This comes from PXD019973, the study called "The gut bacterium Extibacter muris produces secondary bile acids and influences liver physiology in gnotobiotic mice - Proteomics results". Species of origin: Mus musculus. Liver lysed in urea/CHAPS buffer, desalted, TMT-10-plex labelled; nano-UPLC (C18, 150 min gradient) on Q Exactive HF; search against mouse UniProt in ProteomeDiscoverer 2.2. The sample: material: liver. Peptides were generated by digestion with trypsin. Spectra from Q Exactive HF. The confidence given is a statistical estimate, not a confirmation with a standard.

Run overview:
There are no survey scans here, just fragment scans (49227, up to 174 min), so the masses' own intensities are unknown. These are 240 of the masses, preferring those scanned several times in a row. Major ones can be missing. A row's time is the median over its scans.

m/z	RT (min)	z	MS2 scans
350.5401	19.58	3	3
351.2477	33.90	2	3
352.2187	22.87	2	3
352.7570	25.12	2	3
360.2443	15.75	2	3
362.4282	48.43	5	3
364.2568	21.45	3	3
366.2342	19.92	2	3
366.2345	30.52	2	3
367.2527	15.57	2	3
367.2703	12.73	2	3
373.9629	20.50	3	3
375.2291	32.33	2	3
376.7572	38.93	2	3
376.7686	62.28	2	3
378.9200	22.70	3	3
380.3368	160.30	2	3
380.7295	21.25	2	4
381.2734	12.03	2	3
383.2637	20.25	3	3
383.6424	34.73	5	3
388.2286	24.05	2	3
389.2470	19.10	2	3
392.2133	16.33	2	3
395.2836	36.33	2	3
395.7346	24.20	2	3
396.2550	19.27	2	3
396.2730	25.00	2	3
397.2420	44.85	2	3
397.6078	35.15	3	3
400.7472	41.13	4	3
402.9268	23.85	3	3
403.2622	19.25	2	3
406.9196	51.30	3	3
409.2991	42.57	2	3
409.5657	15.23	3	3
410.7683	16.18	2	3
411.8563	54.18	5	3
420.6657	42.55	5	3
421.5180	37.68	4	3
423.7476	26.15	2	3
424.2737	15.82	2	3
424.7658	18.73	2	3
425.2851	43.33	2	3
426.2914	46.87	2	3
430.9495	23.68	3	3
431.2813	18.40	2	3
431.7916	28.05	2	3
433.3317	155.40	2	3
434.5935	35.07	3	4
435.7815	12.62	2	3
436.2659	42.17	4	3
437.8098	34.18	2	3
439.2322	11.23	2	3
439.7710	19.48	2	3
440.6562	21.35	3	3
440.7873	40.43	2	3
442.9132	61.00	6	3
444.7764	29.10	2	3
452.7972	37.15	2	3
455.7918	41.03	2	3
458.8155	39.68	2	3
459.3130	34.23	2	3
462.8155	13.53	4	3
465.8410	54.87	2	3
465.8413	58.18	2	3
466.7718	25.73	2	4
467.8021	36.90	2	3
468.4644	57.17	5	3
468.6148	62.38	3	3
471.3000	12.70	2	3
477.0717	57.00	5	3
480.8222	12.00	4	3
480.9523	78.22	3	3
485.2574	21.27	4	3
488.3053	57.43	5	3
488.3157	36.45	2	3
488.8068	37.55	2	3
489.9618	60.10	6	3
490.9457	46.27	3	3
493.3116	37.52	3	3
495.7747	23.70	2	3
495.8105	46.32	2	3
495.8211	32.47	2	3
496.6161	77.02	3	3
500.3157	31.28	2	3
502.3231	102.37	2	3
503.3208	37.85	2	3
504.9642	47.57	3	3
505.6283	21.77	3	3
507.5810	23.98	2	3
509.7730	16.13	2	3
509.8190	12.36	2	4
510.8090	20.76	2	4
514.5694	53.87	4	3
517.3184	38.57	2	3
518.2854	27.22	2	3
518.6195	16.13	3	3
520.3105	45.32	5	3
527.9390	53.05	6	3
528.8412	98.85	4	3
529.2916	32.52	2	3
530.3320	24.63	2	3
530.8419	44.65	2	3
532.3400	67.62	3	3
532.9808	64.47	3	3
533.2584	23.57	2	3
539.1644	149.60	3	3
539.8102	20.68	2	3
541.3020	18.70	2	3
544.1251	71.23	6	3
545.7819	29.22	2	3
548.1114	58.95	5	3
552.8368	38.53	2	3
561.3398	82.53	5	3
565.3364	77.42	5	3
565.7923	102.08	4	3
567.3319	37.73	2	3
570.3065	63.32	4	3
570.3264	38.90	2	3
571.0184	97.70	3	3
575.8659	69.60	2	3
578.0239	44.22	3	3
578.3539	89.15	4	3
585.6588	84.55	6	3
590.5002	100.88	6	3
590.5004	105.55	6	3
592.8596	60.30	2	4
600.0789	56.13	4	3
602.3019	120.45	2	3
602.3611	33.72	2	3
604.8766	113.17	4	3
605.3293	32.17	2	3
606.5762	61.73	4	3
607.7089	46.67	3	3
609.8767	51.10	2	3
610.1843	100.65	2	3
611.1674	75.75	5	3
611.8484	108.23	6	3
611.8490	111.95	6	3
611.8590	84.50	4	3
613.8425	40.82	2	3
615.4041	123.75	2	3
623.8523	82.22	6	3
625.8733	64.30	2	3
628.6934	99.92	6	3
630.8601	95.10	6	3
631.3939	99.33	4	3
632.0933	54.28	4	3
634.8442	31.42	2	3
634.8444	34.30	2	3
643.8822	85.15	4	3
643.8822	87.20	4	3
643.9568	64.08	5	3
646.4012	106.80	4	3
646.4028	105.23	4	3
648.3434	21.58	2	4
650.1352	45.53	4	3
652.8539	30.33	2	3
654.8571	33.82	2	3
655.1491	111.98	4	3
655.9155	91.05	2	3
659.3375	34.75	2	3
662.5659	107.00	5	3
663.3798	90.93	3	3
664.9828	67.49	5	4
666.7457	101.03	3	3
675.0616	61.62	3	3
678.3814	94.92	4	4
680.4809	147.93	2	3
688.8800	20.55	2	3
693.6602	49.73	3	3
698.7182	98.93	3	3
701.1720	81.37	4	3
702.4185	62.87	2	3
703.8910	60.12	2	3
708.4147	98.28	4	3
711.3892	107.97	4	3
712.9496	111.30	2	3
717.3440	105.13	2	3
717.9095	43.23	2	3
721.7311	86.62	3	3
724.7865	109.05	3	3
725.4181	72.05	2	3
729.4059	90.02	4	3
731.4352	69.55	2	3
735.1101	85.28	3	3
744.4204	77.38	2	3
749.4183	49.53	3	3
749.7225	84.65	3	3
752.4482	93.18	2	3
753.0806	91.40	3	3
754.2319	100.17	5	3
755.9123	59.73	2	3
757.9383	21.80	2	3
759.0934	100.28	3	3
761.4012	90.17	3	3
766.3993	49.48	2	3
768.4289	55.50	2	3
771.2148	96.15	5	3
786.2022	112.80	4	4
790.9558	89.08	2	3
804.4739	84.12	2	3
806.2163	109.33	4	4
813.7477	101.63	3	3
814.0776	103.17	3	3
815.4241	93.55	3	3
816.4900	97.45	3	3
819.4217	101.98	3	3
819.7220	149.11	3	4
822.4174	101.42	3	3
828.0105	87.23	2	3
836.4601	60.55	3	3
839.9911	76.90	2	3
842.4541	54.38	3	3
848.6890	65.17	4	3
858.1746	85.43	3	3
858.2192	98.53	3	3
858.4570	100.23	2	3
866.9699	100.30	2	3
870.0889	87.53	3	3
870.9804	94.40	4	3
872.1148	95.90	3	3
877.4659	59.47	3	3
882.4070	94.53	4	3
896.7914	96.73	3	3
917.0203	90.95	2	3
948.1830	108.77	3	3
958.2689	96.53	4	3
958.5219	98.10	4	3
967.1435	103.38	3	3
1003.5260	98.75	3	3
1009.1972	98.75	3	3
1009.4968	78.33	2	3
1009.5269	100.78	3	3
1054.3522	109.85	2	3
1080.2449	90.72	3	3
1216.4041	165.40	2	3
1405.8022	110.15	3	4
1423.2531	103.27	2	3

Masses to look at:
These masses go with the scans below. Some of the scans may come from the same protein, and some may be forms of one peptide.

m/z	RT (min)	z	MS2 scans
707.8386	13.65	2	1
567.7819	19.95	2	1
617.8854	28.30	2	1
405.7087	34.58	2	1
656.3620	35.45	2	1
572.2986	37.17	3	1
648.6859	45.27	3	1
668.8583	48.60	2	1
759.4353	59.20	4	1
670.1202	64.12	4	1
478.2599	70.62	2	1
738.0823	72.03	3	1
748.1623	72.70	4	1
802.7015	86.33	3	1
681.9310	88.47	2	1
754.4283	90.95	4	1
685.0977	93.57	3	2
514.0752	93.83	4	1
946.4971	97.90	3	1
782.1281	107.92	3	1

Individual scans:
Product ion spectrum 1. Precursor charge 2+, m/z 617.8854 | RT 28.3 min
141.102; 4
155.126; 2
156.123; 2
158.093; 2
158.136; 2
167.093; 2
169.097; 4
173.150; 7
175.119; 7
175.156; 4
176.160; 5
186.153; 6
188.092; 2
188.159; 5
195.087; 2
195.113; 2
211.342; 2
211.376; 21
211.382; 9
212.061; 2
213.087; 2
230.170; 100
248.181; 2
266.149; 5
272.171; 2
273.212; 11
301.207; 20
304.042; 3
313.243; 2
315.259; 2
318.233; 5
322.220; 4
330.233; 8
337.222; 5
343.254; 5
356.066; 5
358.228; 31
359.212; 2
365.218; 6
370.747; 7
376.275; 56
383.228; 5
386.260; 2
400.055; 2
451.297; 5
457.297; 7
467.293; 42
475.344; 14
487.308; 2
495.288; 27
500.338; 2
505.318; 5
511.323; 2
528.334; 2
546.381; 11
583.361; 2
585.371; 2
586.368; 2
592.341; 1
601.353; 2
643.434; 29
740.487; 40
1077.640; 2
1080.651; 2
Proposed peptide: (+229.16)-AGHPPAVK(+229.16), secure, 99%
Source protein: Death-associated protein 1 (Dap, Q91XC8)
Annotated peaks:
141.102; 4 = PA-CO internal
155.126; 2 = ?
156.123; 2 = ?
158.093; 2 = ?
158.136; 2 = ?
167.093; 2 = GH-CO internal
169.097; 4 = PA internal
173.150; 7 = ?
175.119; 7 = ?
175.156; 4 = ?
176.160; 5 = ?
186.153; 6 = ?
188.092; 2 = ?
188.159; 5 = ?
195.087; 2 = GH internal
195.113; 2 = PP internal
211.342; 2 = ?
211.376; 21 = ?
211.382; 9 = ?
212.061; 2 = ?
213.087; 2 = ?
230.170; 100 = cleaved tag
248.181; 2 = ?
266.149; 5 = PPA internal
272.171; 2 = ?
273.212; 11 = a(1)
301.207; 20 = b(1)
304.042; 3 = ?
313.243; 2 = ?
315.259; 2 = ?
318.233; 5 = ?
322.220; 4 = y(4)++
330.233; 8 = a(2)
337.222; 5 = ?
343.254; 5 = ?
356.066; 5 = ?
358.228; 31 = b(2)
359.212; 2 = ?
365.218; 6 = PPAV internal
370.747; 7 = y(5)++
376.275; 56 = y(1)
383.228; 5 = ?
386.260; 2 = ?
400.055; 2 = ?
451.297; 5 = ?
457.297; 7 = ?
467.293; 42 = a(3)
475.344; 14 = y(2)
487.308; 2 = ?
495.288; 27 = b(3)
500.338; 2 = ?
505.318; 5 = ?
511.323; 2 = ?
528.334; 2 = ?
546.381; 11 = y(3)
583.361; 2 = ?
585.371; 2 = ?
586.368; 2 = ?
592.341; 1 = b(4)
601.353; 2 = ?
643.434; 29 = y(4)
740.487; 40 = y(5)
1077.640; 2 = ?
1080.651; 2 = ?

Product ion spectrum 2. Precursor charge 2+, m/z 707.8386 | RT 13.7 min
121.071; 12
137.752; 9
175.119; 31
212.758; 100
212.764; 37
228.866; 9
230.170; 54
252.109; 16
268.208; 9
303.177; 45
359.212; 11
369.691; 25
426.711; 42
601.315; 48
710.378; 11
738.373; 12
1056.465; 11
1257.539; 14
Proposed peptide: (+229.16)-ENQHNMEQR, secure, 99%
Source protein: Caveolae-associated protein 2 (Cavin2, Q63918)
Annotated peaks:
121.071; 12 = ?
137.752; 9 = ?
175.119; 31 = y(1)
212.758; 100 = ?
212.764; 37 = ?
228.866; 9 = ?
230.170; 54 = cleaved tag
252.109; 16 = HN internal
268.208; 9 = ?
303.177; 45 = y(2)
359.212; 11 = b(1)
369.691; 25 = b(4)++
426.711; 42 = b(5)++
601.315; 48 = b(3)
710.378; 11 = a(4)
738.373; 12 = b(4)
1056.465; 11 = y(8)
1257.539; 14 = ?

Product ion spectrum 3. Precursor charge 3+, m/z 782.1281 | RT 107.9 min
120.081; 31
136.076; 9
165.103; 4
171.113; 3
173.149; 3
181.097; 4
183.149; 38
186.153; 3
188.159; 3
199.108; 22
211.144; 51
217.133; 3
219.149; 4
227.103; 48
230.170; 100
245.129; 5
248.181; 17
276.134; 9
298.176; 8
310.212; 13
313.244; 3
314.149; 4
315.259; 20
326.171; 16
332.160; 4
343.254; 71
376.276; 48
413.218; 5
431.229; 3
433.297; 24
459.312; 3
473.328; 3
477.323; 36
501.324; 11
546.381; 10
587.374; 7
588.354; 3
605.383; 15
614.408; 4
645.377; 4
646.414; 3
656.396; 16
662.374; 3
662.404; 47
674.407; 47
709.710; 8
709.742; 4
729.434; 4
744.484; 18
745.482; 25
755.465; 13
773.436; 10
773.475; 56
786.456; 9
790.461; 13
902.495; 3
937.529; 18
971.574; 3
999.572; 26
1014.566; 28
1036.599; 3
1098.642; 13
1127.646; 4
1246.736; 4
Proposed peptide: (+229.16)-IPFSVPEVPLVFQGQTK(+229.16), secure, 99%
Source protein: Interferon-induced 35 kDa protein homolog (Ifi35, Q9D8C4)
Annotated peaks:
120.081; 31 = imm F
136.076; 9 = ?
165.103; 4 = ?
171.113; 3 = ?
173.149; 3 = ?
181.097; 4 = ?
183.149; 38 = PL-CO internal
186.153; 3 = ?
188.159; 3 = ?
199.108; 22 = PE-CO internal
211.144; 51 = PL internal
217.133; 3 = PF-CO internal
219.149; 4 = ?
227.103; 48 = PE internal
230.170; 100 = cleaved tag
245.129; 5 = PF internal
248.181; 17 = ?
276.134; 9 = FQ internal
298.176; 8 = ?
310.212; 13 = VPL internal
313.244; 3 = ?
314.149; 4 = PFS-H2O internal
315.259; 20 = a(1)
326.171; 16 = VPE internal
332.160; 4 = PFS internal
343.254; 71 = b(1)
376.276; 48 = y(1)
413.218; 5 = ?
431.229; 3 = PFSV internal
433.297; 24 = ?
459.312; 3 = y(2)-H2O
473.328; 3 = ?
477.323; 36 = y(2)
501.324; 11 = ?
546.381; 10 = ?
587.374; 7 = b(3)
588.354; 3 = y(3)-NH3
605.383; 15 = y(3)
614.408; 4 = ?
645.377; 4 = y(4)-NH3
646.414; 3 = a(4)
656.396; 16 = b(4)-H2O
662.374; 3 = ?
662.404; 47 = y(4)
674.407; 47 = b(4)
709.710; 8 = ?
709.742; 4 = ?
729.434; 4 = ?
744.484; 18 = ?
745.482; 25 = a(5)
755.465; 13 = b(5)-H2O
773.436; 10 = y(5)-NH3
773.475; 56 = b(5)
786.456; 9 = y(12)++
790.461; 13 = y(5)
902.495; 3 = ?
937.529; 18 = y(6)
971.574; 3 = a(7)
999.572; 26 = b(7)
1014.566; 28 = ?
1036.599; 3 = y(7)
1098.642; 13 = b(8)
1127.646; 4 = ?
1246.736; 4 = y(9)

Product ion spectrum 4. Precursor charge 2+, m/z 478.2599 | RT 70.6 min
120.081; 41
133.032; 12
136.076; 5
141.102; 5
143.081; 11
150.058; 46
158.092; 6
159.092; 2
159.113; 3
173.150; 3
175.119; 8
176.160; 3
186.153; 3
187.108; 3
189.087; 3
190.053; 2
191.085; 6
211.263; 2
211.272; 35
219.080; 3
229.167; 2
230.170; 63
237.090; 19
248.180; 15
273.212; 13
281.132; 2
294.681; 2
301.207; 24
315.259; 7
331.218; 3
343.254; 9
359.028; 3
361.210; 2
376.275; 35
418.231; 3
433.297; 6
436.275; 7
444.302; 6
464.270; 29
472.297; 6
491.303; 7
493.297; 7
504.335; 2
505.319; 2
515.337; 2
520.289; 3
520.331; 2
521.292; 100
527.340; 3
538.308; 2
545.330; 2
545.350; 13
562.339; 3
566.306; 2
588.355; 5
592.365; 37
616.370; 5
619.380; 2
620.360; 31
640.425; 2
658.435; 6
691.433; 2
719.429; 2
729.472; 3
Proposed peptide: (+229.16)-AYGVVSM, secure, 98%
Source protein: 3-ketoacyl-CoA thiolase B, peroxisomal (Acaa1b, Q8VCH0) (or a close relative)
Annotated peaks:
120.081; 41 = ?
133.032; 12 = ?
136.076; 5 = imm Y
141.102; 5 = ?
143.081; 11 = ?
150.058; 46 = y(1)
158.092; 6 = ?
159.092; 2 = ?
159.113; 3 = VS-CO internal
173.150; 3 = ?
175.119; 8 = ?
176.160; 3 = ?
186.153; 3 = ?
187.108; 3 = VS internal
189.087; 3 = ?
190.053; 2 = ?
191.085; 6 = ?
211.263; 2 = ?
211.272; 35 = ?
219.080; 3 = y(2)-H2O
229.167; 2 = ?
230.170; 63 = cleaved tag
237.090; 19 = y(2)
248.180; 15 = ?
273.212; 13 = a(1)
281.132; 2 = ?
294.681; 2 = ?
301.207; 24 = b(1)
315.259; 7 = ?
331.218; 3 = ?
343.254; 9 = ?
359.028; 3 = ?
361.210; 2 = ?
376.275; 35 = ?
418.231; 3 = ?
433.297; 6 = ?
436.275; 7 = a(2)
444.302; 6 = ?
464.270; 29 = b(2)
472.297; 6 = ?
491.303; 7 = ?
493.297; 7 = a(3)
504.335; 2 = ?
505.319; 2 = ?
515.337; 2 = ?
520.289; 3 = ?
520.331; 2 = ?
521.292; 100 = b(3)
527.340; 3 = ?
538.308; 2 = ?
545.330; 2 = ?
545.350; 13 = ?
562.339; 3 = ?
566.306; 2 = ?
588.355; 5 = ?
592.365; 37 = a(4)
616.370; 5 = ?
619.380; 2 = ?
620.360; 31 = b(4)
640.425; 2 = ?
658.435; 6 = ?
691.433; 2 = a(5)
719.429; 2 = b(5)
729.472; 3 = ?

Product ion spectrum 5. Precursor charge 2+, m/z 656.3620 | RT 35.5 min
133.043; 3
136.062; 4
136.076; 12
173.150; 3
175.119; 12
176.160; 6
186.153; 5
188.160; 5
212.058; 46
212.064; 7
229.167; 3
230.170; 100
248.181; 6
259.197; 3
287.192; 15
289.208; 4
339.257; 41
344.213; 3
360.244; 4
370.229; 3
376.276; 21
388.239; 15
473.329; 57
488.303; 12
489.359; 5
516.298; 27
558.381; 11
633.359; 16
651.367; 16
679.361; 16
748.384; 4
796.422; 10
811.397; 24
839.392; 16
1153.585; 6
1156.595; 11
Proposed peptide: (+229.16)-GTQYC(+57.02)PK(+229.16), secure, 99%
Source protein: Protein transport protein Sec16A (Sec16a, E9QAT4)
Annotated peaks:
133.043; 3 = imm C(cam)
136.062; 4 = ?
136.076; 12 = imm Y
173.150; 3 = ?
175.119; 12 = ?
176.160; 6 = ?
186.153; 5 = ?
188.160; 5 = ?
212.058; 46 = ?
212.064; 7 = ?
229.167; 3 = ?
230.170; 100 = cleaved tag
248.181; 6 = ?
259.197; 3 = a(1)
287.192; 15 = b(1)
289.208; 4 = ?
339.257; 41 = ?
344.213; 3 = ?
360.244; 4 = a(2)
370.229; 3 = b(2)-H2O
376.276; 21 = y(1)
388.239; 15 = b(2)
473.329; 57 = y(2)
488.303; 12 = a(3)
489.359; 5 = ?
516.298; 27 = b(3)
558.381; 11 = ?
633.359; 16 = y(3)
651.367; 16 = a(4)
679.361; 16 = b(4)
748.384; 4 = ?
796.422; 10 = y(4)
811.397; 24 = a(5)
839.392; 16 = b(5)
1153.585; 6 = ?
1156.595; 11 = ?

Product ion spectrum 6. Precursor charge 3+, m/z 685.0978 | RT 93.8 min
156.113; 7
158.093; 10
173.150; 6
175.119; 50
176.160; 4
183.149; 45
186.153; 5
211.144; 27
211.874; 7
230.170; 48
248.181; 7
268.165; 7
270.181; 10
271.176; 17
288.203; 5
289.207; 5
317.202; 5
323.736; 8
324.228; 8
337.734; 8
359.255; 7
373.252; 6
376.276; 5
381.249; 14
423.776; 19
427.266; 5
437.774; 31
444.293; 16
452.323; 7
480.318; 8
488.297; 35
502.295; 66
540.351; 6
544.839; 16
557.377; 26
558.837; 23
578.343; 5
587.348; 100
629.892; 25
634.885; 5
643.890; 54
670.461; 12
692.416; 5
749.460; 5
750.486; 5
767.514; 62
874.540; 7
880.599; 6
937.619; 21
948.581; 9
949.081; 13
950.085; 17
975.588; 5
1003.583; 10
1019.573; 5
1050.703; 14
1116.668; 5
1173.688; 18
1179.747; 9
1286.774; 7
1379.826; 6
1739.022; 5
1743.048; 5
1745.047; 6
Proposed peptide: (+229.16)-SK(+229.16)AEELGLPILGVLR, secure, 99%
Source protein: 3-ketoacyl-CoA thiolase B, peroxisomal (Acaa1b, Q8VCH0) (or a close relative)
Annotated peaks:
156.113; 7 = ?
158.093; 10 = y(1)-NH3
173.150; 6 = ?
175.119; 50 = y(1)
176.160; 4 = ?
183.149; 45 = LP-CO internal
186.153; 5 = ?
211.144; 27 = LP internal
211.874; 7 = ?
230.170; 48 = cleaved tag
248.181; 7 = ?
268.165; 7 = GLP internal
270.181; 10 = LGV internal
271.176; 17 = y(2)-NH3
288.203; 5 = y(2)
289.207; 5 = a(1)
317.202; 5 = b(1)
323.736; 8 = ?
324.228; 8 = LPI internal
337.734; 8 = b(2)++
359.255; 7 = ?
373.252; 6 = b(3)++
376.276; 5 = ?
381.249; 14 = LGLP internal
423.776; 19 = ?
427.266; 5 = y(4)-NH3
437.774; 31 = b(4)++
444.293; 16 = y(4)
452.323; 7 = ?
480.318; 8 = PILGV internal
488.297; 35 = ?
502.295; 66 = b(5)++
540.351; 6 = y(5)-NH3
544.839; 16 = ?
557.377; 26 = y(5)
558.837; 23 = b(6)++
578.343; 5 = b(7)-H2O++
587.348; 100 = b(7)++
629.892; 25 = ?
634.885; 5 = b(8)-H2O++
643.890; 54 = b(8)++
670.461; 12 = y(6)
692.416; 5 = b(9)++
749.460; 5 = ?
750.486; 5 = y(7)-NH3
767.514; 62 = y(7)
874.540; 7 = b(4)
880.599; 6 = y(8)
937.619; 21 = y(9)
948.581; 9 = ?
949.081; 13 = ?
950.085; 17 = ?
975.588; 5 = a(5)
1003.583; 10 = b(5)
1019.573; 5 = ?
1050.703; 14 = y(10)
1116.668; 5 = b(6)
1173.688; 18 = b(7)
1179.747; 9 = y(11)
1286.774; 7 = b(8)
1379.826; 6 = y(13)
1739.022; 5 = ?
1743.048; 5 = ?
1745.047; 6 = ?

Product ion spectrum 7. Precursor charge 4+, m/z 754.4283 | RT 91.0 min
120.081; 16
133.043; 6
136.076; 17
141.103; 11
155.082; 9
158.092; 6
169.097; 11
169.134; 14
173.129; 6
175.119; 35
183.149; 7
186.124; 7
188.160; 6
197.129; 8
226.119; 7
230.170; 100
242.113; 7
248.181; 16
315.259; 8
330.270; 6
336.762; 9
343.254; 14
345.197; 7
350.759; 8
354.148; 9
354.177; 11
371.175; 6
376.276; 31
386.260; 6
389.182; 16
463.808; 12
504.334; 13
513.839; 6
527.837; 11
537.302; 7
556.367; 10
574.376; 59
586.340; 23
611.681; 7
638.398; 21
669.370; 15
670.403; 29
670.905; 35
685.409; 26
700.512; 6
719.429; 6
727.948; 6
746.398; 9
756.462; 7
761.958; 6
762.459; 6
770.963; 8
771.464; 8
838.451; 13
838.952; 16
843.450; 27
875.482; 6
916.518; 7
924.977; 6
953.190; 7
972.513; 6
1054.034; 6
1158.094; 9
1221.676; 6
Proposed peptide: unidentified

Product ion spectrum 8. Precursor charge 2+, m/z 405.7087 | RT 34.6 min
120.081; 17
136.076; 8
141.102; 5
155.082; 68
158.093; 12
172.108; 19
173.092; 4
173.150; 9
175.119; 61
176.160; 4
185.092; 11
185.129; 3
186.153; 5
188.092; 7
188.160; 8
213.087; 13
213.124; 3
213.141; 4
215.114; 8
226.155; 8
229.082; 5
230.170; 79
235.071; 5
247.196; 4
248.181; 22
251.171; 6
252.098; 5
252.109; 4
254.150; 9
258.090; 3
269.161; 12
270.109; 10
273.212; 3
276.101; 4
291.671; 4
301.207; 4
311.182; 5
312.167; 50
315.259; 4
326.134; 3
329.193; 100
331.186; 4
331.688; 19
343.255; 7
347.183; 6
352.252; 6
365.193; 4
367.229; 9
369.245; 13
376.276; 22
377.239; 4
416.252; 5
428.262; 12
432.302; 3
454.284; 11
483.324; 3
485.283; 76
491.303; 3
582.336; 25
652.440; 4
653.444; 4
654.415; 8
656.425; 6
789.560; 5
Proposed peptide: (+42.01)-ADPGVPGR, secure, 99%
Source protein: Uncharacterized protein C1orf50 homolog (Q5EBG8)
Annotated peaks:
120.081; 17 = ?
136.076; 8 = ?
141.102; 5 = ?
155.082; 68 = PG internal
158.093; 12 = y(1)-NH3
172.108; 19 = ?
173.092; 4 = ?
173.150; 9 = ?
175.119; 61 = y(1)
176.160; 4 = ?
185.092; 11 = DP-CO internal
185.129; 3 = ?
186.153; 5 = ?
188.092; 7 = ?
188.160; 8 = ?
213.087; 13 = DP internal
213.124; 3 = ?
213.141; 4 = ?
215.114; 8 = y(2)-NH3
226.155; 8 = ?
229.082; 5 = b(2)
230.170; 79 = ?
235.071; 5 = ?
247.196; 4 = ?
248.181; 22 = ?
251.171; 6 = ?
252.098; 5 = ?
252.109; 4 = ?
254.150; 9 = PGV internal
258.090; 3 = ?
269.161; 12 = ?
270.109; 10 = DPG internal
273.212; 3 = ?
276.101; 4 = ?
291.671; 4 = y(6)++
301.207; 4 = ?
311.182; 5 = y(3)-H2O
312.167; 50 = y(3)-NH3
315.259; 4 = ?
326.134; 3 = b(3)
329.193; 100 = y(3)
331.186; 4 = ?
331.688; 19 = ?
343.255; 7 = ?
347.183; 6 = ?
352.252; 6 = ?
365.193; 4 = ?
367.229; 9 = ?
369.245; 13 = ?
376.276; 22 = ?
377.239; 4 = ?
416.252; 5 = ?
428.262; 12 = y(4)
432.302; 3 = ?
454.284; 11 = ?
483.324; 3 = ?
485.283; 76 = y(5)
491.303; 3 = ?
582.336; 25 = y(6)
652.440; 4 = ?
653.444; 4 = ?
654.415; 8 = ?
656.425; 6 = ?
789.560; 5 = ?

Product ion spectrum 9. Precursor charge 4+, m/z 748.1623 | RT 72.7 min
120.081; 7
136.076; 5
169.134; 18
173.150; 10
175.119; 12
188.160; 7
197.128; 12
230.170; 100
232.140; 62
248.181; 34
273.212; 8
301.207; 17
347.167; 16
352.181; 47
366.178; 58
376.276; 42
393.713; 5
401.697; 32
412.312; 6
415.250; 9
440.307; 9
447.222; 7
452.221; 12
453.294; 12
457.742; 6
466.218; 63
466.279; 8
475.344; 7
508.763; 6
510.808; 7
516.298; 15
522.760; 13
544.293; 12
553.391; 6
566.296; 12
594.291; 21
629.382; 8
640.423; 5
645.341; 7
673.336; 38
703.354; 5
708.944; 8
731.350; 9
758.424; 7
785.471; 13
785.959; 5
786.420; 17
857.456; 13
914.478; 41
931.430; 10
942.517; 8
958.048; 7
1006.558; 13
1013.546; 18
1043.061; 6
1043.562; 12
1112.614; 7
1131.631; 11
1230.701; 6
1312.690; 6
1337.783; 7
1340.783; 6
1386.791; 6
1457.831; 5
Proposed peptide: (+229.16)-GC(+57.02)FHAEIVPVTTTVLN(+0.98)DK(+229.16)GDK(+229.16), favoured, 70% or (+229.16)-GC(+57.02)FHAEIVPVTTTVLNDK(+229.16)GDK(+229.16) with an M+1 precursor, outside chance, 5%
Source protein: 3-ketoacyl-CoA thiolase B, peroxisomal (Acaa1b, Q8VCH0), if the peptide is right
Annotated peaks for the first candidate:
120.081; 7 = imm F
136.076; 5 = ?
169.134; 18 = ?
173.150; 10 = ?
175.119; 12 = ?
188.160; 7 = ?
197.128; 12 = ?
230.170; 100 = cleaved tag
232.140; 62 = ?
248.181; 34 = ?
273.212; 8 = ?
301.207; 17 = ?
347.167; 16 = ?
352.181; 47 = ?
366.178; 58 = b(4)++
376.276; 42 = y(1)
393.713; 5 = ?
401.697; 32 = b(5)++
412.312; 6 = ?
415.250; 9 = ?
440.307; 9 = ?
447.222; 7 = b(2)
452.221; 12 = ?
453.294; 12 = y(4)++
457.742; 6 = ?
466.218; 63 = b(6)++
466.279; 8 = ?
475.344; 7 = ?
508.763; 6 = ?
510.808; 7 = y(5)++
516.298; 15 = ?
522.760; 13 = b(7)++
544.293; 12 = ?
553.391; 6 = ?
566.296; 12 = a(3)
594.291; 21 = b(3)
629.382; 8 = ?
640.423; 5 = ?
645.341; 7 = N(+0.98)DK(+229.16)G internal
673.336; 38 = ?
703.354; 5 = a(4)
708.944; 8 = ?
731.350; 9 = b(4)
758.424; 7 = ?
785.471; 13 = ?
785.959; 5 = ?
786.420; 17 = ?
857.456; 13 = ?
914.478; 41 = ?
931.430; 10 = b(6)
942.517; 8 = ?
958.048; 7 = ?
1006.558; 13 = ?
1013.546; 18 = ?
1043.061; 6 = ?
1043.562; 12 = ?
1112.614; 7 = ?
1131.631; 11 = ?
1230.701; 6 = y(7)-H2O
1312.690; 6 = ?
1337.783; 7 = ?
1340.783; 6 = ?
1386.791; 6 = ?
1457.831; 5 = ?

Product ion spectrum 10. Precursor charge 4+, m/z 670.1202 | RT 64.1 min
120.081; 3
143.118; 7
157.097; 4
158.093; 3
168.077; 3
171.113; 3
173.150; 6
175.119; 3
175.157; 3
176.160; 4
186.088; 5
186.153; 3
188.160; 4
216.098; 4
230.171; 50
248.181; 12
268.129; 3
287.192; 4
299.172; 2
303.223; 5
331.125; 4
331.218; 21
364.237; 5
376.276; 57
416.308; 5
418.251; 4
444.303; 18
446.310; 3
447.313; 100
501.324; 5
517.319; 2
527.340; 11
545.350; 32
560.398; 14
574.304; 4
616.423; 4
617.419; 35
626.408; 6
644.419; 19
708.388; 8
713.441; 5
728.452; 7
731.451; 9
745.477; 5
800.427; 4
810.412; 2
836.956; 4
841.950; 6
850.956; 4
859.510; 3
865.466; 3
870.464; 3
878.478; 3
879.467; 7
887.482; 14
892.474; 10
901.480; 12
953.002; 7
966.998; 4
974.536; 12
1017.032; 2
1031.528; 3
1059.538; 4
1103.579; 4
Proposed peptide: (+229.16)-TITVSQDEGVRPSTTMQGLAK(+229.16), secure, 99%
Source protein: 3-ketoacyl-CoA thiolase B, peroxisomal (Acaa1b, Q8VCH0) (or a close relative)
Annotated peaks:
120.081; 3 = ?
143.118; 7 = GL-CO internal
157.097; 4 = GV internal
158.093; 3 = QG-CO internal
168.077; 3 = ?
171.113; 3 = GL internal
173.150; 6 = ?
175.119; 3 = ?
175.157; 3 = ?
176.160; 4 = ?
186.088; 5 = QG internal
186.153; 3 = ?
188.160; 4 = ?
216.098; 4 = SQ internal
230.171; 50 = cleaved tag
248.181; 12 = ?
268.129; 3 = ?
287.192; 4 = ?
299.172; 2 = QGL internal
303.223; 5 = a(1)
331.125; 4 = SQD internal
331.218; 21 = b(1)
364.237; 5 = ?
376.276; 57 = y(1)
416.308; 5 = a(2)
418.251; 4 = ?
444.303; 18 = b(2)
446.310; 3 = ?
447.313; 100 = y(2)
501.324; 5 = ?
517.319; 2 = ?
527.340; 11 = b(3)-H2O
545.350; 32 = b(3)
560.398; 14 = y(3)
574.304; 4 = ?
616.423; 4 = a(4)
617.419; 35 = y(4)
626.408; 6 = b(4)-H2O
644.419; 19 = b(4)
708.388; 8 = b(11)++
713.441; 5 = b(5)-H2O
728.452; 7 = y(5)-NH3
731.451; 9 = b(5)
745.477; 5 = y(5)
800.427; 4 = b(13)++
810.412; 2 = ?
836.956; 4 = ?
841.950; 6 = b(14)-H2O++
850.956; 4 = b(14)++
859.510; 3 = b(6)
865.466; 3 = ?
870.464; 3 = ?
878.478; 3 = ?
879.467; 7 = ?
887.482; 14 = ?
892.474; 10 = b(15)-H2O++
901.480; 12 = b(15)++
953.002; 7 = ?
966.998; 4 = b(16)++
974.536; 12 = b(7)
1017.032; 2 = ?
1031.528; 3 = ?
1059.538; 4 = b(18)++
1103.579; 4 = b(8)

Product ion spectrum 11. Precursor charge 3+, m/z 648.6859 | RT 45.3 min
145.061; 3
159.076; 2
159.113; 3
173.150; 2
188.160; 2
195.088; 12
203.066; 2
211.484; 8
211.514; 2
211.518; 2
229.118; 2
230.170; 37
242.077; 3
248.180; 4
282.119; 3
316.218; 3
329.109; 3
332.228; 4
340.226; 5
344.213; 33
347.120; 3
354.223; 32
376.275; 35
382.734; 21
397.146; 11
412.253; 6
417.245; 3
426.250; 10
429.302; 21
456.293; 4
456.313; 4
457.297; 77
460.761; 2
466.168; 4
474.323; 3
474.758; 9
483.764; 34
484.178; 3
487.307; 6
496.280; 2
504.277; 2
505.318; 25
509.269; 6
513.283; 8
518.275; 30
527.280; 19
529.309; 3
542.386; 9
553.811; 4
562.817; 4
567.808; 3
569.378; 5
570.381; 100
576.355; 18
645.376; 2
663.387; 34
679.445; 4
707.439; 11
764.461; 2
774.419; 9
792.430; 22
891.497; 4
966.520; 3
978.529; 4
Proposed peptide: (+229.16)-NIIHGSDSVESAEK(+229.16), secure, 99%
Source protein: Nucleoside diphosphate kinase B (Nme2, Q01768)
Annotated peaks:
145.061; 3 = GS internal
159.076; 2 = SA internal
159.113; 3 = ?
173.150; 2 = ?
188.160; 2 = ?
195.088; 12 = HG internal
203.066; 2 = SD internal
211.484; 8 = ?
211.514; 2 = ?
211.518; 2 = ?
229.118; 2 = VE internal
230.170; 37 = cleaved tag
242.077; 3 = ?
248.180; 4 = ?
282.119; 3 = HGS internal
316.218; 3 = a(1)
329.109; 3 = ?
332.228; 4 = ?
340.226; 5 = ?
344.213; 33 = b(1)
347.120; 3 = GSDS internal
354.223; 32 = b(4)++
376.275; 35 = y(1)
382.734; 21 = b(5)++
397.146; 11 = HGSD internal
412.253; 6 = ?
417.245; 3 = b(6)-H2O++
426.250; 10 = b(6)++
429.302; 21 = a(2)
456.293; 4 = ?
456.313; 4 = ?
457.297; 77 = b(2)
460.761; 2 = ?
466.168; 4 = ?
474.323; 3 = ?
474.758; 9 = b(7)-H2O++
483.764; 34 = b(7)++
484.178; 3 = ?
487.307; 6 = y(2)-H2O
496.280; 2 = ?
504.277; 2 = ?
505.318; 25 = y(2)
509.269; 6 = ?
513.283; 8 = ?
518.275; 30 = b(8)-H2O++
527.280; 19 = b(8)++
529.309; 3 = ?
542.386; 9 = a(3)
553.811; 4 = ?
562.817; 4 = ?
567.808; 3 = b(9)-H2O++
569.378; 5 = ?
570.381; 100 = b(3)
576.355; 18 = y(3)
645.376; 2 = y(4)-H2O
663.387; 34 = y(4)
679.445; 4 = a(4)
707.439; 11 = b(4)
764.461; 2 = b(5)
774.419; 9 = y(5)-H2O
792.430; 22 = y(5)
891.497; 4 = y(6)
966.520; 3 = b(7)
978.529; 4 = y(7)

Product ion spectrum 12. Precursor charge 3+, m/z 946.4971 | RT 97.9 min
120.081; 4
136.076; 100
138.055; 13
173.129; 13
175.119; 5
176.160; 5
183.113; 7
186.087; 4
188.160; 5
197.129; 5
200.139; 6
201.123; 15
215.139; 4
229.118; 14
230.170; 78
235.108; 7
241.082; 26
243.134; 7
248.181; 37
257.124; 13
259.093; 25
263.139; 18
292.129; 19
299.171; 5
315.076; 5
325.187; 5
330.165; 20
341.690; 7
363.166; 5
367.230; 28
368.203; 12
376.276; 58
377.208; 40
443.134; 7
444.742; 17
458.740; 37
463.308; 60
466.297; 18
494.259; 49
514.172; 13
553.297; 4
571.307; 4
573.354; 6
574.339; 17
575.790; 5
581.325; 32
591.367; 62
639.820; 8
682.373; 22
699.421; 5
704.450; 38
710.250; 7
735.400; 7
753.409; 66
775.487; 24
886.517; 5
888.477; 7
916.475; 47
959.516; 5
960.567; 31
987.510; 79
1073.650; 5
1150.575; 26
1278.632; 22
Proposed peptide: (+229.16)-HVDTAYAYQVEEEIGQAIQSK(+229.16), secure, 99%
Source protein: Aldo-keto reductase family 1 member C13 (Akr1c13, Q8VC28)
Annotated peaks:
120.081; 4 = ?
136.076; 100 = imm Y
138.055; 13 = ?
173.129; 13 = ?
175.119; 5 = ?
176.160; 5 = ?
183.113; 7 = ?
186.087; 4 = GQ internal
188.160; 5 = ?
197.129; 5 = ?
200.139; 6 = ?
201.123; 15 = VE-CO internal
215.139; 4 = EI-CO internal
229.118; 14 = VE internal
230.170; 78 = cleaved tag
235.108; 7 = AY internal
241.082; 26 = EE-H2O internal
243.134; 7 = EI internal
248.181; 37 = ?
257.124; 13 = GQA internal
259.093; 25 = EE internal
263.139; 18 = ?
292.129; 19 = YQ internal
299.171; 5 = IGQ internal
315.076; 5 = ?
325.187; 5 = ?
330.165; 20 = ?
341.690; 7 = b(4)++
363.166; 5 = AYQ internal
367.230; 28 = b(1)
368.203; 12 = b(5)-H2O++
376.276; 58 = y(1)
377.208; 40 = b(5)++
443.134; 7 = ?
444.742; 17 = ?
458.740; 37 = b(6)++
463.308; 60 = y(2)
466.297; 18 = b(2)
494.259; 49 = b(7)++
514.172; 13 = ?
553.297; 4 = ?
571.307; 4 = ?
573.354; 6 = y(3)-H2O
574.339; 17 = y(3)-NH3
575.790; 5 = b(8)++
581.325; 32 = b(3)
591.367; 62 = y(3)
639.820; 8 = b(9)++
682.373; 22 = b(4)
699.421; 5 = ?
704.450; 38 = y(4)
710.250; 7 = ?
735.400; 7 = b(5)-H2O
753.409; 66 = b(5)
775.487; 24 = y(5)
886.517; 5 = y(6)-NH3
888.477; 7 = a(6)
916.475; 47 = b(6)
959.516; 5 = a(7)
960.567; 31 = y(7)
987.510; 79 = b(7)
1073.650; 5 = y(8)
1150.575; 26 = b(8)
1278.632; 22 = b(9)

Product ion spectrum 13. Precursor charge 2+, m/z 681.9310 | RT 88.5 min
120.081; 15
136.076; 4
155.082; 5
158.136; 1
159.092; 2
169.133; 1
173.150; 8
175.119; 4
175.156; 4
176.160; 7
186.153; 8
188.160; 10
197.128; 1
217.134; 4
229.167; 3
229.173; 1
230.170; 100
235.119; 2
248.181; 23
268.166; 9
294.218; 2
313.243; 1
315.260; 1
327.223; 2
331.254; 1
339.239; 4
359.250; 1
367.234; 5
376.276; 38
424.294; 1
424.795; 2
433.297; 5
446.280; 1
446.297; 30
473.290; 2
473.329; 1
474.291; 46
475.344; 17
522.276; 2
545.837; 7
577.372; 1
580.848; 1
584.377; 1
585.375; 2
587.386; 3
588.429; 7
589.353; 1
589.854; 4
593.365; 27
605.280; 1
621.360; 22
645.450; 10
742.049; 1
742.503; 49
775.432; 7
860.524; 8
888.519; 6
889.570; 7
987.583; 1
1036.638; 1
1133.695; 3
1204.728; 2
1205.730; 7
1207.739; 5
Proposed peptide: (+229.16)-PFFPGLVK(+229.16), secure, 99%
Source protein: Nucleoside diphosphate kinase B (Nme2, Q01768)
Annotated peaks:
120.081; 15 = imm F
136.076; 4 = ?
155.082; 5 = PG internal
158.136; 1 = ?
159.092; 2 = ?
169.133; 1 = ?
173.150; 8 = ?
175.119; 4 = ?
175.156; 4 = ?
176.160; 7 = ?
186.153; 8 = ?
188.160; 10 = ?
197.128; 1 = ?
217.134; 4 = ?
229.167; 3 = ?
229.173; 1 = ?
230.170; 100 = cleaved tag
235.119; 2 = ?
248.181; 23 = ?
268.166; 9 = PGL internal
294.218; 2 = ?
313.243; 1 = ?
315.260; 1 = ?
327.223; 2 = b(1)
331.254; 1 = ?
339.239; 4 = ?
359.250; 1 = y(1)-NH3
367.234; 5 = PGLV internal
376.276; 38 = y(1)
424.294; 1 = ?
424.795; 2 = ?
433.297; 5 = ?
446.280; 1 = ?
446.297; 30 = a(2)
473.290; 2 = ?
473.329; 1 = ?
474.291; 46 = b(2)
475.344; 17 = y(2)
522.276; 2 = ?
545.837; 7 = ?
577.372; 1 = ?
580.848; 1 = ?
584.377; 1 = ?
585.375; 2 = ?
587.386; 3 = ?
588.429; 7 = y(3)
589.353; 1 = ?
589.854; 4 = ?
593.365; 27 = a(3)
605.280; 1 = ?
621.360; 22 = b(3)
645.450; 10 = y(4)
742.049; 1 = ?
742.503; 49 = y(5)
775.432; 7 = b(5)
860.524; 8 = a(6)
888.519; 6 = b(6)
889.570; 7 = y(6)
987.583; 1 = b(7)
1036.638; 1 = y(7)
1133.695; 3 = ?
1204.728; 2 = ?
1205.730; 7 = ?
1207.739; 5 = ?

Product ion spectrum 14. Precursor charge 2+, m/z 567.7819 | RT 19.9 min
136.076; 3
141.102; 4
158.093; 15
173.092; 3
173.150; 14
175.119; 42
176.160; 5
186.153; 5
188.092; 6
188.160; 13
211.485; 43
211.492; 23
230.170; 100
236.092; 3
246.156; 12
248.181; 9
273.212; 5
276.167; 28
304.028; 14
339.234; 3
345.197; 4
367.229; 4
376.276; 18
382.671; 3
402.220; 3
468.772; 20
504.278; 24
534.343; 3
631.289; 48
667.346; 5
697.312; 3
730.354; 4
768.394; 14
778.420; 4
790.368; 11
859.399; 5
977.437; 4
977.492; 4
Proposed peptide: (+229.16)-N(+0.98)GGGDVETR, secure, 99%
Source protein: Interferon-induced 35 kDa protein homolog (Ifi35, Q9D8C4)
Annotated peaks:
136.076; 3 = ?
141.102; 4 = ?
158.093; 15 = y(1)-NH3
173.092; 3 = ?
173.150; 14 = ?
175.119; 42 = y(1)
176.160; 5 = ?
186.153; 5 = ?
188.092; 6 = ?
188.160; 13 = ?
211.485; 43 = ?
211.492; 23 = ?
230.170; 100 = cleaved tag
236.092; 3 = ?
246.156; 12 = ?
248.181; 9 = ?
273.212; 5 = ?
276.167; 28 = y(2)
304.028; 14 = ?
339.234; 3 = ?
345.197; 4 = b(1)
367.229; 4 = ?
376.276; 18 = ?
382.671; 3 = ?
402.220; 3 = b(2)
468.772; 20 = ?
504.278; 24 = y(4)
534.343; 3 = ?
631.289; 48 = b(5)
667.346; 5 = ?
697.312; 3 = ?
730.354; 4 = b(6)
768.394; 14 = ?
778.420; 4 = ?
790.368; 11 = y(8)
859.399; 5 = b(7)
977.437; 4 = ?
977.492; 4 = ?

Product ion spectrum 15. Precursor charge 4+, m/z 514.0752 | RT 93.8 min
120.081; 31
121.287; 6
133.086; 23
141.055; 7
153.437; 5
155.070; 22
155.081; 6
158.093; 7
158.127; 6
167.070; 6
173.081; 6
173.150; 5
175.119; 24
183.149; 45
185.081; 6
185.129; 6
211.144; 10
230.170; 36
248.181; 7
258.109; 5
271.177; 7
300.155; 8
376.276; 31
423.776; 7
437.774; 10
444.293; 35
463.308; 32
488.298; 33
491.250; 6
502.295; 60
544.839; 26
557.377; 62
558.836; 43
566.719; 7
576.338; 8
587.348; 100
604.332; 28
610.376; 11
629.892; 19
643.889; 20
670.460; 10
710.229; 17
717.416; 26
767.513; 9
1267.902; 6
The same neutral mass as scan 6, in a different charge state and at about the same time. The peaks in common include that scan's b(6)++, b(7)++, b(8)++, y(1), y(4), y(5), y(6) and y(7).
Proposed peptide: (+229.16)-SK(+229.16)AEELGLPILGVLR, secure, 99%
Source protein: 3-ketoacyl-CoA thiolase B, peroxisomal (Acaa1b, Q8VCH0) (or a close relative)
Annotated peaks:
120.081; 31 = ?
121.287; 6 = ?
133.086; 23 = ?
141.055; 7 = ?
153.437; 5 = ?
155.070; 22 = ?
155.081; 6 = ?
158.093; 7 = y(1)-NH3
158.127; 6 = ?
167.070; 6 = ?
173.081; 6 = ?
173.150; 5 = ?
175.119; 24 = y(1)
183.149; 45 = LP-CO internal
185.081; 6 = ?
185.129; 6 = ?
211.144; 10 = LP internal
230.170; 36 = cleaved tag
248.181; 7 = ?
258.109; 5 = ?
271.177; 7 = y(2)-NH3
300.155; 8 = ELG internal
376.276; 31 = ?
423.776; 7 = ?
437.774; 10 = b(4)++
444.293; 35 = y(4)
463.308; 32 = ?
488.298; 33 = ?
491.250; 6 = ?
502.295; 60 = b(5)++
544.839; 26 = ?
557.377; 62 = y(5)
558.836; 43 = b(6)++
566.719; 7 = ?
576.338; 8 = ?
587.348; 100 = b(7)++
604.332; 28 = ?
610.376; 11 = ?
629.892; 19 = ?
643.889; 20 = b(8)++
670.460; 10 = y(6)
710.229; 17 = ?
717.416; 26 = ?
767.513; 9 = y(7)
1267.902; 6 = ?

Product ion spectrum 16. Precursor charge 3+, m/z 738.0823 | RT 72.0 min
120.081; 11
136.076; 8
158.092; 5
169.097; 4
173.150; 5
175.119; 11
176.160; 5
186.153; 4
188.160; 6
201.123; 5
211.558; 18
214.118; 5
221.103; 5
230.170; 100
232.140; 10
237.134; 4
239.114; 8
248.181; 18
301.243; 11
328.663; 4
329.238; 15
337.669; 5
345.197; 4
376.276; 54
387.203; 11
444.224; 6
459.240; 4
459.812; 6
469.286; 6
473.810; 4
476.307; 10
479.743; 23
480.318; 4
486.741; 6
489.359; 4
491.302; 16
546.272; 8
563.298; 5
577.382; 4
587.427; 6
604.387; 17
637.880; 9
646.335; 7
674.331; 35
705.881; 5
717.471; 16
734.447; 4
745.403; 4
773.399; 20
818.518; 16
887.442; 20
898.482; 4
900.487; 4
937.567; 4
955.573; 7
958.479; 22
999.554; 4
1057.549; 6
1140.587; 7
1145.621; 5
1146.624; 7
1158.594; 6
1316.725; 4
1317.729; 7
Proposed peptide: (+229.16)-DNSQVNAVTVHTLLDK(+229.16), secure, 99%
Source protein: Caveolae-associated protein 2 (Cavin2, Q63918)
Annotated peaks:
120.081; 11 = ?
136.076; 8 = ?
158.092; 5 = ?
169.097; 4 = ?
173.150; 5 = ?
175.119; 11 = ?
176.160; 5 = ?
186.153; 4 = ?
188.160; 6 = ?
201.123; 5 = ?
211.558; 18 = ?
214.118; 5 = ?
221.103; 5 = ?
230.170; 100 = cleaved tag
232.140; 10 = ?
237.134; 4 = ?
239.114; 8 = ?
248.181; 18 = ?
301.243; 11 = ?
328.663; 4 = ?
329.238; 15 = ?
337.669; 5 = ?
345.197; 4 = b(1)
376.276; 54 = y(1)
387.203; 11 = ?
444.224; 6 = ?
459.240; 4 = b(2)
459.812; 6 = ?
469.286; 6 = y(6)-H2O++
473.810; 4 = ?
476.307; 10 = ?
479.743; 23 = ?
480.318; 4 = ?
486.741; 6 = ?
489.359; 4 = ?
491.302; 16 = y(2)
546.272; 8 = b(3)
563.298; 5 = ?
577.382; 4 = ?
587.427; 6 = ?
604.387; 17 = y(3)
637.880; 9 = ?
646.335; 7 = a(4)
674.331; 35 = b(4)
705.881; 5 = ?
717.471; 16 = y(4)
734.447; 4 = ?
745.403; 4 = a(5)
773.399; 20 = b(5)
818.518; 16 = y(5)
887.442; 20 = b(6)
898.482; 4 = ?
900.487; 4 = ?
937.567; 4 = y(6)-H2O
955.573; 7 = y(6)
958.479; 22 = b(7)
999.554; 4 = ?
1057.549; 6 = b(8)
1140.587; 7 = b(9)-H2O
1145.621; 5 = ?
1146.624; 7 = ?
1158.594; 6 = b(9)
1316.725; 4 = ?
1317.729; 7 = ?

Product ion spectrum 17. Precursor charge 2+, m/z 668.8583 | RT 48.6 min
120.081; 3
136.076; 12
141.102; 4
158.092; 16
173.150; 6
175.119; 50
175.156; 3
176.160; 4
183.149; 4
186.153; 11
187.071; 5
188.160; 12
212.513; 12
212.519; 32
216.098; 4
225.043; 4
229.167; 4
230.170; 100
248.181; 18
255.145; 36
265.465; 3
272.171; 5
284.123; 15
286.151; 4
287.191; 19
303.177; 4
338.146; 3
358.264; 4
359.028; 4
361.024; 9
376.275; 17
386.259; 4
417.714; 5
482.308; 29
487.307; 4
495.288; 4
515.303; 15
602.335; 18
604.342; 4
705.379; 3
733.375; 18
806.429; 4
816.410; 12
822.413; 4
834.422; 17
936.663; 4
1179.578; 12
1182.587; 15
Proposed peptide: (+229.16)-GVESMTLSQR, secure, 99%
Source protein: 3-ketoacyl-CoA thiolase B, peroxisomal (Acaa1b, Q8VCH0)
Annotated peaks:
120.081; 3 = ?
136.076; 12 = ?
141.102; 4 = ?
158.092; 16 = y(1)-NH3
173.150; 6 = ?
175.119; 50 = y(1)
175.156; 3 = ?
176.160; 4 = ?
183.149; 4 = ?
186.153; 11 = ?
187.071; 5 = ?
188.160; 12 = ?
212.513; 12 = ?
212.519; 32 = ?
216.098; 4 = ?
225.043; 4 = ?
229.167; 4 = ?
230.170; 100 = cleaved tag
248.181; 18 = ?
255.145; 36 = ?
265.465; 3 = ?
272.171; 5 = ?
284.123; 15 = ?
286.151; 4 = y(2)-NH3
287.191; 19 = b(1)
303.177; 4 = y(2)
338.146; 3 = ?
358.264; 4 = a(2)
359.028; 4 = ?
361.024; 9 = ?
376.275; 17 = ?
386.259; 4 = b(2)
417.714; 5 = ?
482.308; 29 = ?
487.307; 4 = a(3)
495.288; 4 = ?
515.303; 15 = b(3)
602.335; 18 = b(4)
604.342; 4 = y(5)
705.379; 3 = a(5)
733.375; 18 = b(5)
806.429; 4 = a(6)
816.410; 12 = b(6)-H2O
822.413; 4 = y(7)
834.422; 17 = b(6)
936.663; 4 = ?
1179.578; 12 = ?
1182.587; 15 = ?

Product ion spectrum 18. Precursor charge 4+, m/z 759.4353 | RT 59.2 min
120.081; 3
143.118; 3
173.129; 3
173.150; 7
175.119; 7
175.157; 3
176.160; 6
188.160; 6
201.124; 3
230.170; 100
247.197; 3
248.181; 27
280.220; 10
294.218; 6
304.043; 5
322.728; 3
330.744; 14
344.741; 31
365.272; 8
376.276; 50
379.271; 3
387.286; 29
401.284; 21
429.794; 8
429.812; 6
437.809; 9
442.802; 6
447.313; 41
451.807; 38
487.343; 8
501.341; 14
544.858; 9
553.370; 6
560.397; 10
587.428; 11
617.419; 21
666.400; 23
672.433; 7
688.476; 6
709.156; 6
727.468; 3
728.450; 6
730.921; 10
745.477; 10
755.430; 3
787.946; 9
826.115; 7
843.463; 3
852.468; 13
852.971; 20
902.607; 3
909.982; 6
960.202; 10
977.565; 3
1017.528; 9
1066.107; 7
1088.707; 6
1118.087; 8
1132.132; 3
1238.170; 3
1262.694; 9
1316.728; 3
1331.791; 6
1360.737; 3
Relative to scan 10, the neutral mass is about 357.26 Da heavier. Recurring here: that scan's y(1), y(2), y(3), y(4) and y(5). Shifted by that mass, divided by the ion's charge: scan 10's b(1) to 688.476 (b(2) here), b(3) to 902.607 (b(4) here), b(5) to 1088.707 (b(6) here), b(7) to 1331.791 (b(8) here), b(18)++ to 1238.170 (b(19)++ here).
Proposed peptide: (+229.16)-K(+229.16)TITVSQDEGVRPSTTMQGLAK(+229.16), secure, 99%
Source protein: 3-ketoacyl-CoA thiolase B, peroxisomal (Acaa1b, Q8VCH0) (or a close relative)
Annotated peaks:
120.081; 3 = ?
143.118; 3 = ?
173.129; 3 = TV-CO internal
173.150; 7 = ?
175.119; 7 = ?
175.157; 3 = ?
176.160; 6 = ?
188.160; 6 = ?
201.124; 3 = TV internal
230.170; 100 = cleaved tag
247.197; 3 = ?
248.181; 27 = ?
280.220; 10 = ?
294.218; 6 = b(1)++
304.043; 5 = ?
322.728; 3 = ?
330.744; 14 = ?
344.741; 31 = b(2)++
365.272; 8 = ?
376.276; 50 = y(1)
379.271; 3 = ?
387.286; 29 = ?
401.284; 21 = b(3)++
429.794; 8 = ?
429.812; 6 = ?
437.809; 9 = ?
442.802; 6 = b(4)-H2O++
447.313; 41 = y(2)
451.807; 38 = b(4)++
487.343; 8 = ?
501.341; 14 = b(5)++
544.858; 9 = b(6)++
553.370; 6 = ?
560.397; 10 = y(3)
587.428; 11 = b(1)
617.419; 21 = y(4)
666.400; 23 = b(8)++
672.433; 7 = ?
688.476; 6 = b(2)
709.156; 6 = ?
727.468; 3 = ?
728.450; 6 = y(5)-NH3
730.921; 10 = b(9)++
745.477; 10 = y(5)
755.430; 3 = ?
787.946; 9 = y(13)++
826.115; 7 = ?
843.463; 3 = y(14)-H2O++
852.468; 13 = y(14)++
852.971; 20 = y(14)++ isotope
902.607; 3 = b(4)
909.982; 6 = y(15)++
960.202; 10 = ?
977.565; 3 = y(7)
1017.528; 9 = y(17)++
1066.107; 7 = ?
1088.707; 6 = b(6)
1118.087; 8 = ?
1132.132; 3 = ?
1238.170; 3 = b(19)++
1262.694; 9 = y(10)
1316.728; 3 = ?
1331.791; 6 = b(8)
1360.737; 3 = ?

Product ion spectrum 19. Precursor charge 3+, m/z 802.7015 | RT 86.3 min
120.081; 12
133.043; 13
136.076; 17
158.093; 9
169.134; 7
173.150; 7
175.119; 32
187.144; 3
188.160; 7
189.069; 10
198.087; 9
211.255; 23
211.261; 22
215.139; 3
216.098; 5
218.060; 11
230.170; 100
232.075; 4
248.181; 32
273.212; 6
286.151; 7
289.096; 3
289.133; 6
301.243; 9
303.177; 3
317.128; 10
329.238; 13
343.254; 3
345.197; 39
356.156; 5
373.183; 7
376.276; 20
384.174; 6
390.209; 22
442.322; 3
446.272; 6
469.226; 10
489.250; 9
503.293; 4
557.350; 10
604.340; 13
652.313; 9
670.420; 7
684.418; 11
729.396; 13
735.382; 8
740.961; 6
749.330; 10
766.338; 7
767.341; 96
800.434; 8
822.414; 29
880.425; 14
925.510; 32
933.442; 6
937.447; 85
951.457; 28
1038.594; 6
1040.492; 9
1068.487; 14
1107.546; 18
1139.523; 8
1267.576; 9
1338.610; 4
Against scan 17, this peptide measures about 1069.38 Da heavier. Shared peaks include scan 17's y(1), y(2), y(5) and y(7).
Proposed peptide: (+229.16)-N(+0.98)GSYDIGMAC(+57.02)GVESMTLSQR, secure, 99%
Source protein: 3-ketoacyl-CoA thiolase B, peroxisomal (Acaa1b, Q8VCH0)
Annotated peaks:
120.081; 12 = ?
133.043; 13 = imm C(cam)
136.076; 17 = imm Y
158.093; 9 = y(1)-NH3
169.134; 7 = ?
173.150; 7 = ?
175.119; 32 = y(1)
187.144; 3 = TL-CO internal
188.160; 7 = ?
189.069; 10 = GM internal
198.087; 9 = SQ-H2O internal
211.255; 23 = ?
211.261; 22 = ?
215.139; 3 = TL internal
216.098; 5 = SQ internal
218.060; 11 = C(+57.02)G internal
230.170; 100 = cleaved tag
232.075; 4 = AC(+57.02) internal
248.181; 32 = ?
273.212; 6 = ?
286.151; 7 = y(2)-NH3
289.096; 3 = AC(+57.02)G internal
289.133; 6 = ?
301.243; 9 = ?
303.177; 3 = y(2)
317.128; 10 = C(+57.02)GV internal
329.238; 13 = ?
343.254; 3 = ?
345.197; 39 = b(1)
356.156; 5 = ?
373.183; 7 = y(3)-NH3
376.276; 20 = ?
384.174; 6 = ?
390.209; 22 = y(3)
442.322; 3 = ?
446.272; 6 = ?
469.226; 10 = ?
489.250; 9 = b(3)
503.293; 4 = y(4)
557.350; 10 = ?
604.340; 13 = y(5)
652.313; 9 = b(4)
670.420; 7 = ?
684.418; 11 = ?
729.396; 13 = ?
735.382; 8 = y(6)
740.961; 6 = ?
749.330; 10 = b(5)-H2O
766.338; 7 = ?
767.341; 96 = b(5)
800.434; 8 = ?
822.414; 29 = y(7)
880.425; 14 = b(6)
925.510; 32 = ?
933.442; 6 = y(8)-H2O
937.447; 85 = b(7)
951.457; 28 = y(8)
1038.594; 6 = ?
1040.492; 9 = a(8)
1068.487; 14 = b(8)
1107.546; 18 = y(10)
1139.523; 8 = b(9)
1267.576; 9 = y(11)
1338.610; 4 = y(12)

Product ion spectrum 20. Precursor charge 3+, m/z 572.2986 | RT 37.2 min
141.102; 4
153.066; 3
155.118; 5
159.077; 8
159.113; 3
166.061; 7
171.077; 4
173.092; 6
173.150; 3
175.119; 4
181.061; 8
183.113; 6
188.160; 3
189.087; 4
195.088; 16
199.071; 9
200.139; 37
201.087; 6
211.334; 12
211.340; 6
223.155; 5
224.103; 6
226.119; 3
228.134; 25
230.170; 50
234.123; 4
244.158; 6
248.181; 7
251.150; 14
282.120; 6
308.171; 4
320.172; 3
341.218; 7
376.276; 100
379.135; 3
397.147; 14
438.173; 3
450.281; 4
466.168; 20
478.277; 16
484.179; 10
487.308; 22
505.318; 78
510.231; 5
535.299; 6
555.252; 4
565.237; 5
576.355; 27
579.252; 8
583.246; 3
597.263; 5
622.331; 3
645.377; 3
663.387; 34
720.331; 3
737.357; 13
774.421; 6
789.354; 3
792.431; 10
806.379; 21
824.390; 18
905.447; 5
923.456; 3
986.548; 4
Compared with scan 11, this peptide measures about 229.16 Da lighter. The peaks in common include scan 11's y(1), y(2), y(3), y(4) and y(5). Shifted by that mass: that scan's b(2) to 228.134, b(3) to 341.218, b(4) to 478.277, b(5) to 535.299, b(7) to 737.357.
Proposed peptide: NIIHGSDSVESAEK(+229.16), secure, 99%
Source protein: Nucleoside diphosphate kinase B (Nme2, Q01768)
Annotated peaks:
141.102; 4 = ?
153.066; 3 = ?
155.118; 5 = ?
159.077; 8 = SA internal
159.113; 3 = ?
166.061; 7 = ?
171.077; 4 = ?
173.092; 6 = AE-CO internal
173.150; 3 = ?
175.119; 4 = ?
181.061; 8 = ?
183.113; 6 = ?
188.160; 3 = ?
189.087; 4 = ?
195.088; 16 = HG internal
199.071; 9 = ?
200.139; 37 = a(2)
201.087; 6 = AE internal
211.334; 12 = ?
211.340; 6 = ?
223.155; 5 = IH-CO internal
224.103; 6 = ?
226.119; 3 = ?
228.134; 25 = b(2)
230.170; 50 = cleaved tag
234.123; 4 = ?
244.158; 6 = y(2)-H2O++
248.181; 7 = ?
251.150; 14 = IH internal
282.120; 6 = HGS internal
308.171; 4 = IHG internal
320.172; 3 = ?
341.218; 7 = b(3)
376.276; 100 = y(1)
379.135; 3 = ?
397.147; 14 = HGSD internal
438.173; 3 = ?
450.281; 4 = a(4)
466.168; 20 = ?
478.277; 16 = b(4)
484.179; 10 = ?
487.308; 22 = y(2)-H2O
505.318; 78 = y(2)
510.231; 5 = ?
535.299; 6 = b(5)
555.252; 4 = ?
565.237; 5 = ?
576.355; 27 = y(3)
579.252; 8 = ?
583.246; 3 = ?
597.263; 5 = ?
622.331; 3 = b(6)
645.377; 3 = y(4)-H2O
663.387; 34 = y(4)
720.331; 3 = b(7)-NH3
737.357; 13 = b(7)
774.421; 6 = y(5)-H2O
789.354; 3 = ?
792.431; 10 = y(5)
806.379; 21 = b(8)-H2O
824.390; 18 = b(8)
905.447; 5 = b(9)-H2O
923.456; 3 = b(9)
986.548; 4 = ?

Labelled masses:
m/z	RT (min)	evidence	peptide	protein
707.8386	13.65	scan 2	(+229.16)-ENQHNMEQR	Cavin2
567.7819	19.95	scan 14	(+229.16)-N(+0.98)GGGDVETR	Ifi35
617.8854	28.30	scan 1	(+229.16)-AGHPPAVK(+229.16)	Dap
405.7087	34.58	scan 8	(+42.01)-ADPGVPGR	Uncharacterized protein C1orf50 homolog (Q5EBG8)
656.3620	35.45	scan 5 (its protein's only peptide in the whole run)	(+229.16)-GTQYC(+57.02)PK(+229.16)	Sec16a (rests on one peptide)
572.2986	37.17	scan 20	NIIHGSDSVESAEK(+229.16)	Nme2
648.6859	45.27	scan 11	(+229.16)-NIIHGSDSVESAEK(+229.16)	Nme2
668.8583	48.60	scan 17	(+229.16)-GVESMTLSQR	Acaa1b
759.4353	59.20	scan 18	(+229.16)-K(+229.16)TITVSQDEGVRPSTTMQGLAK(+229.16)	Acaa1b (or a close relative)
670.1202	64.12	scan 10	(+229.16)-TITVSQDEGVRPSTTMQGLAK(+229.16)	Acaa1b (or a close relative)
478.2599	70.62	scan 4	(+229.16)-AYGVVSM	Acaa1b (or a close relative)
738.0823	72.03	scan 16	(+229.16)-DNSQVNAVTVHTLLDK(+229.16)	Cavin2
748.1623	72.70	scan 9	(+229.16)-GC(+57.02)FHAEIVPVTTTVLN(+0.98)DK(+229.16)GDK(+229.16) (uncertain)	Acaa1b, if the peptide is right
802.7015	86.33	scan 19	(+229.16)-N(+0.98)GSYDIGMAC(+57.02)GVESMTLSQR	Acaa1b
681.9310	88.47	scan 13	(+229.16)-PFFPGLVK(+229.16)	Nme2
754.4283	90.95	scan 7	not assigned	-
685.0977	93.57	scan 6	(+229.16)-SK(+229.16)AEELGLPILGVLR	Acaa1b (or a close relative)
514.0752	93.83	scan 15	(+229.16)-SK(+229.16)AEELGLPILGVLR	Acaa1b (or a close relative)
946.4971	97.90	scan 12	(+229.16)-HVDTAYAYQVEEEIGQAIQSK(+229.16)	Akr1c13
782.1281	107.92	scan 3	(+229.16)-IPFSVPEVPLVFQGQTK(+229.16)	Ifi35

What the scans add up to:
- Scans 2 and 16: 2 peptides of Caveolae-associated protein 2 (Cavin2, Q63918). These scans cover residues 49-64 and 74-82 of its 418 residues.
- Scans 3 and 14: 2 peptides of Interferon-induced 35 kDa protein homolog (Ifi35, Q9D8C4). These scans cover residues 41-57 and 164-172 of its 286 residues.
- Scans 4, 6, 10, 15, 17, 18 and 19: 6 peptides of 3-ketoacyl-CoA thiolase B, peroxisomal (Acaa1b, Q8VCH0). These scans cover residues 139-158, 238-259, 291-305 and 401-407 of its 424 residues. 4 of the peptides could also come from a close relative. Scan 9 may belong here too.
- Scans 11, 13 and 20: 2 peptides of Nucleoside diphosphate kinase B (Nme2, Q01768). These scans cover residues 59-66 and 115-128 of its 152 residues.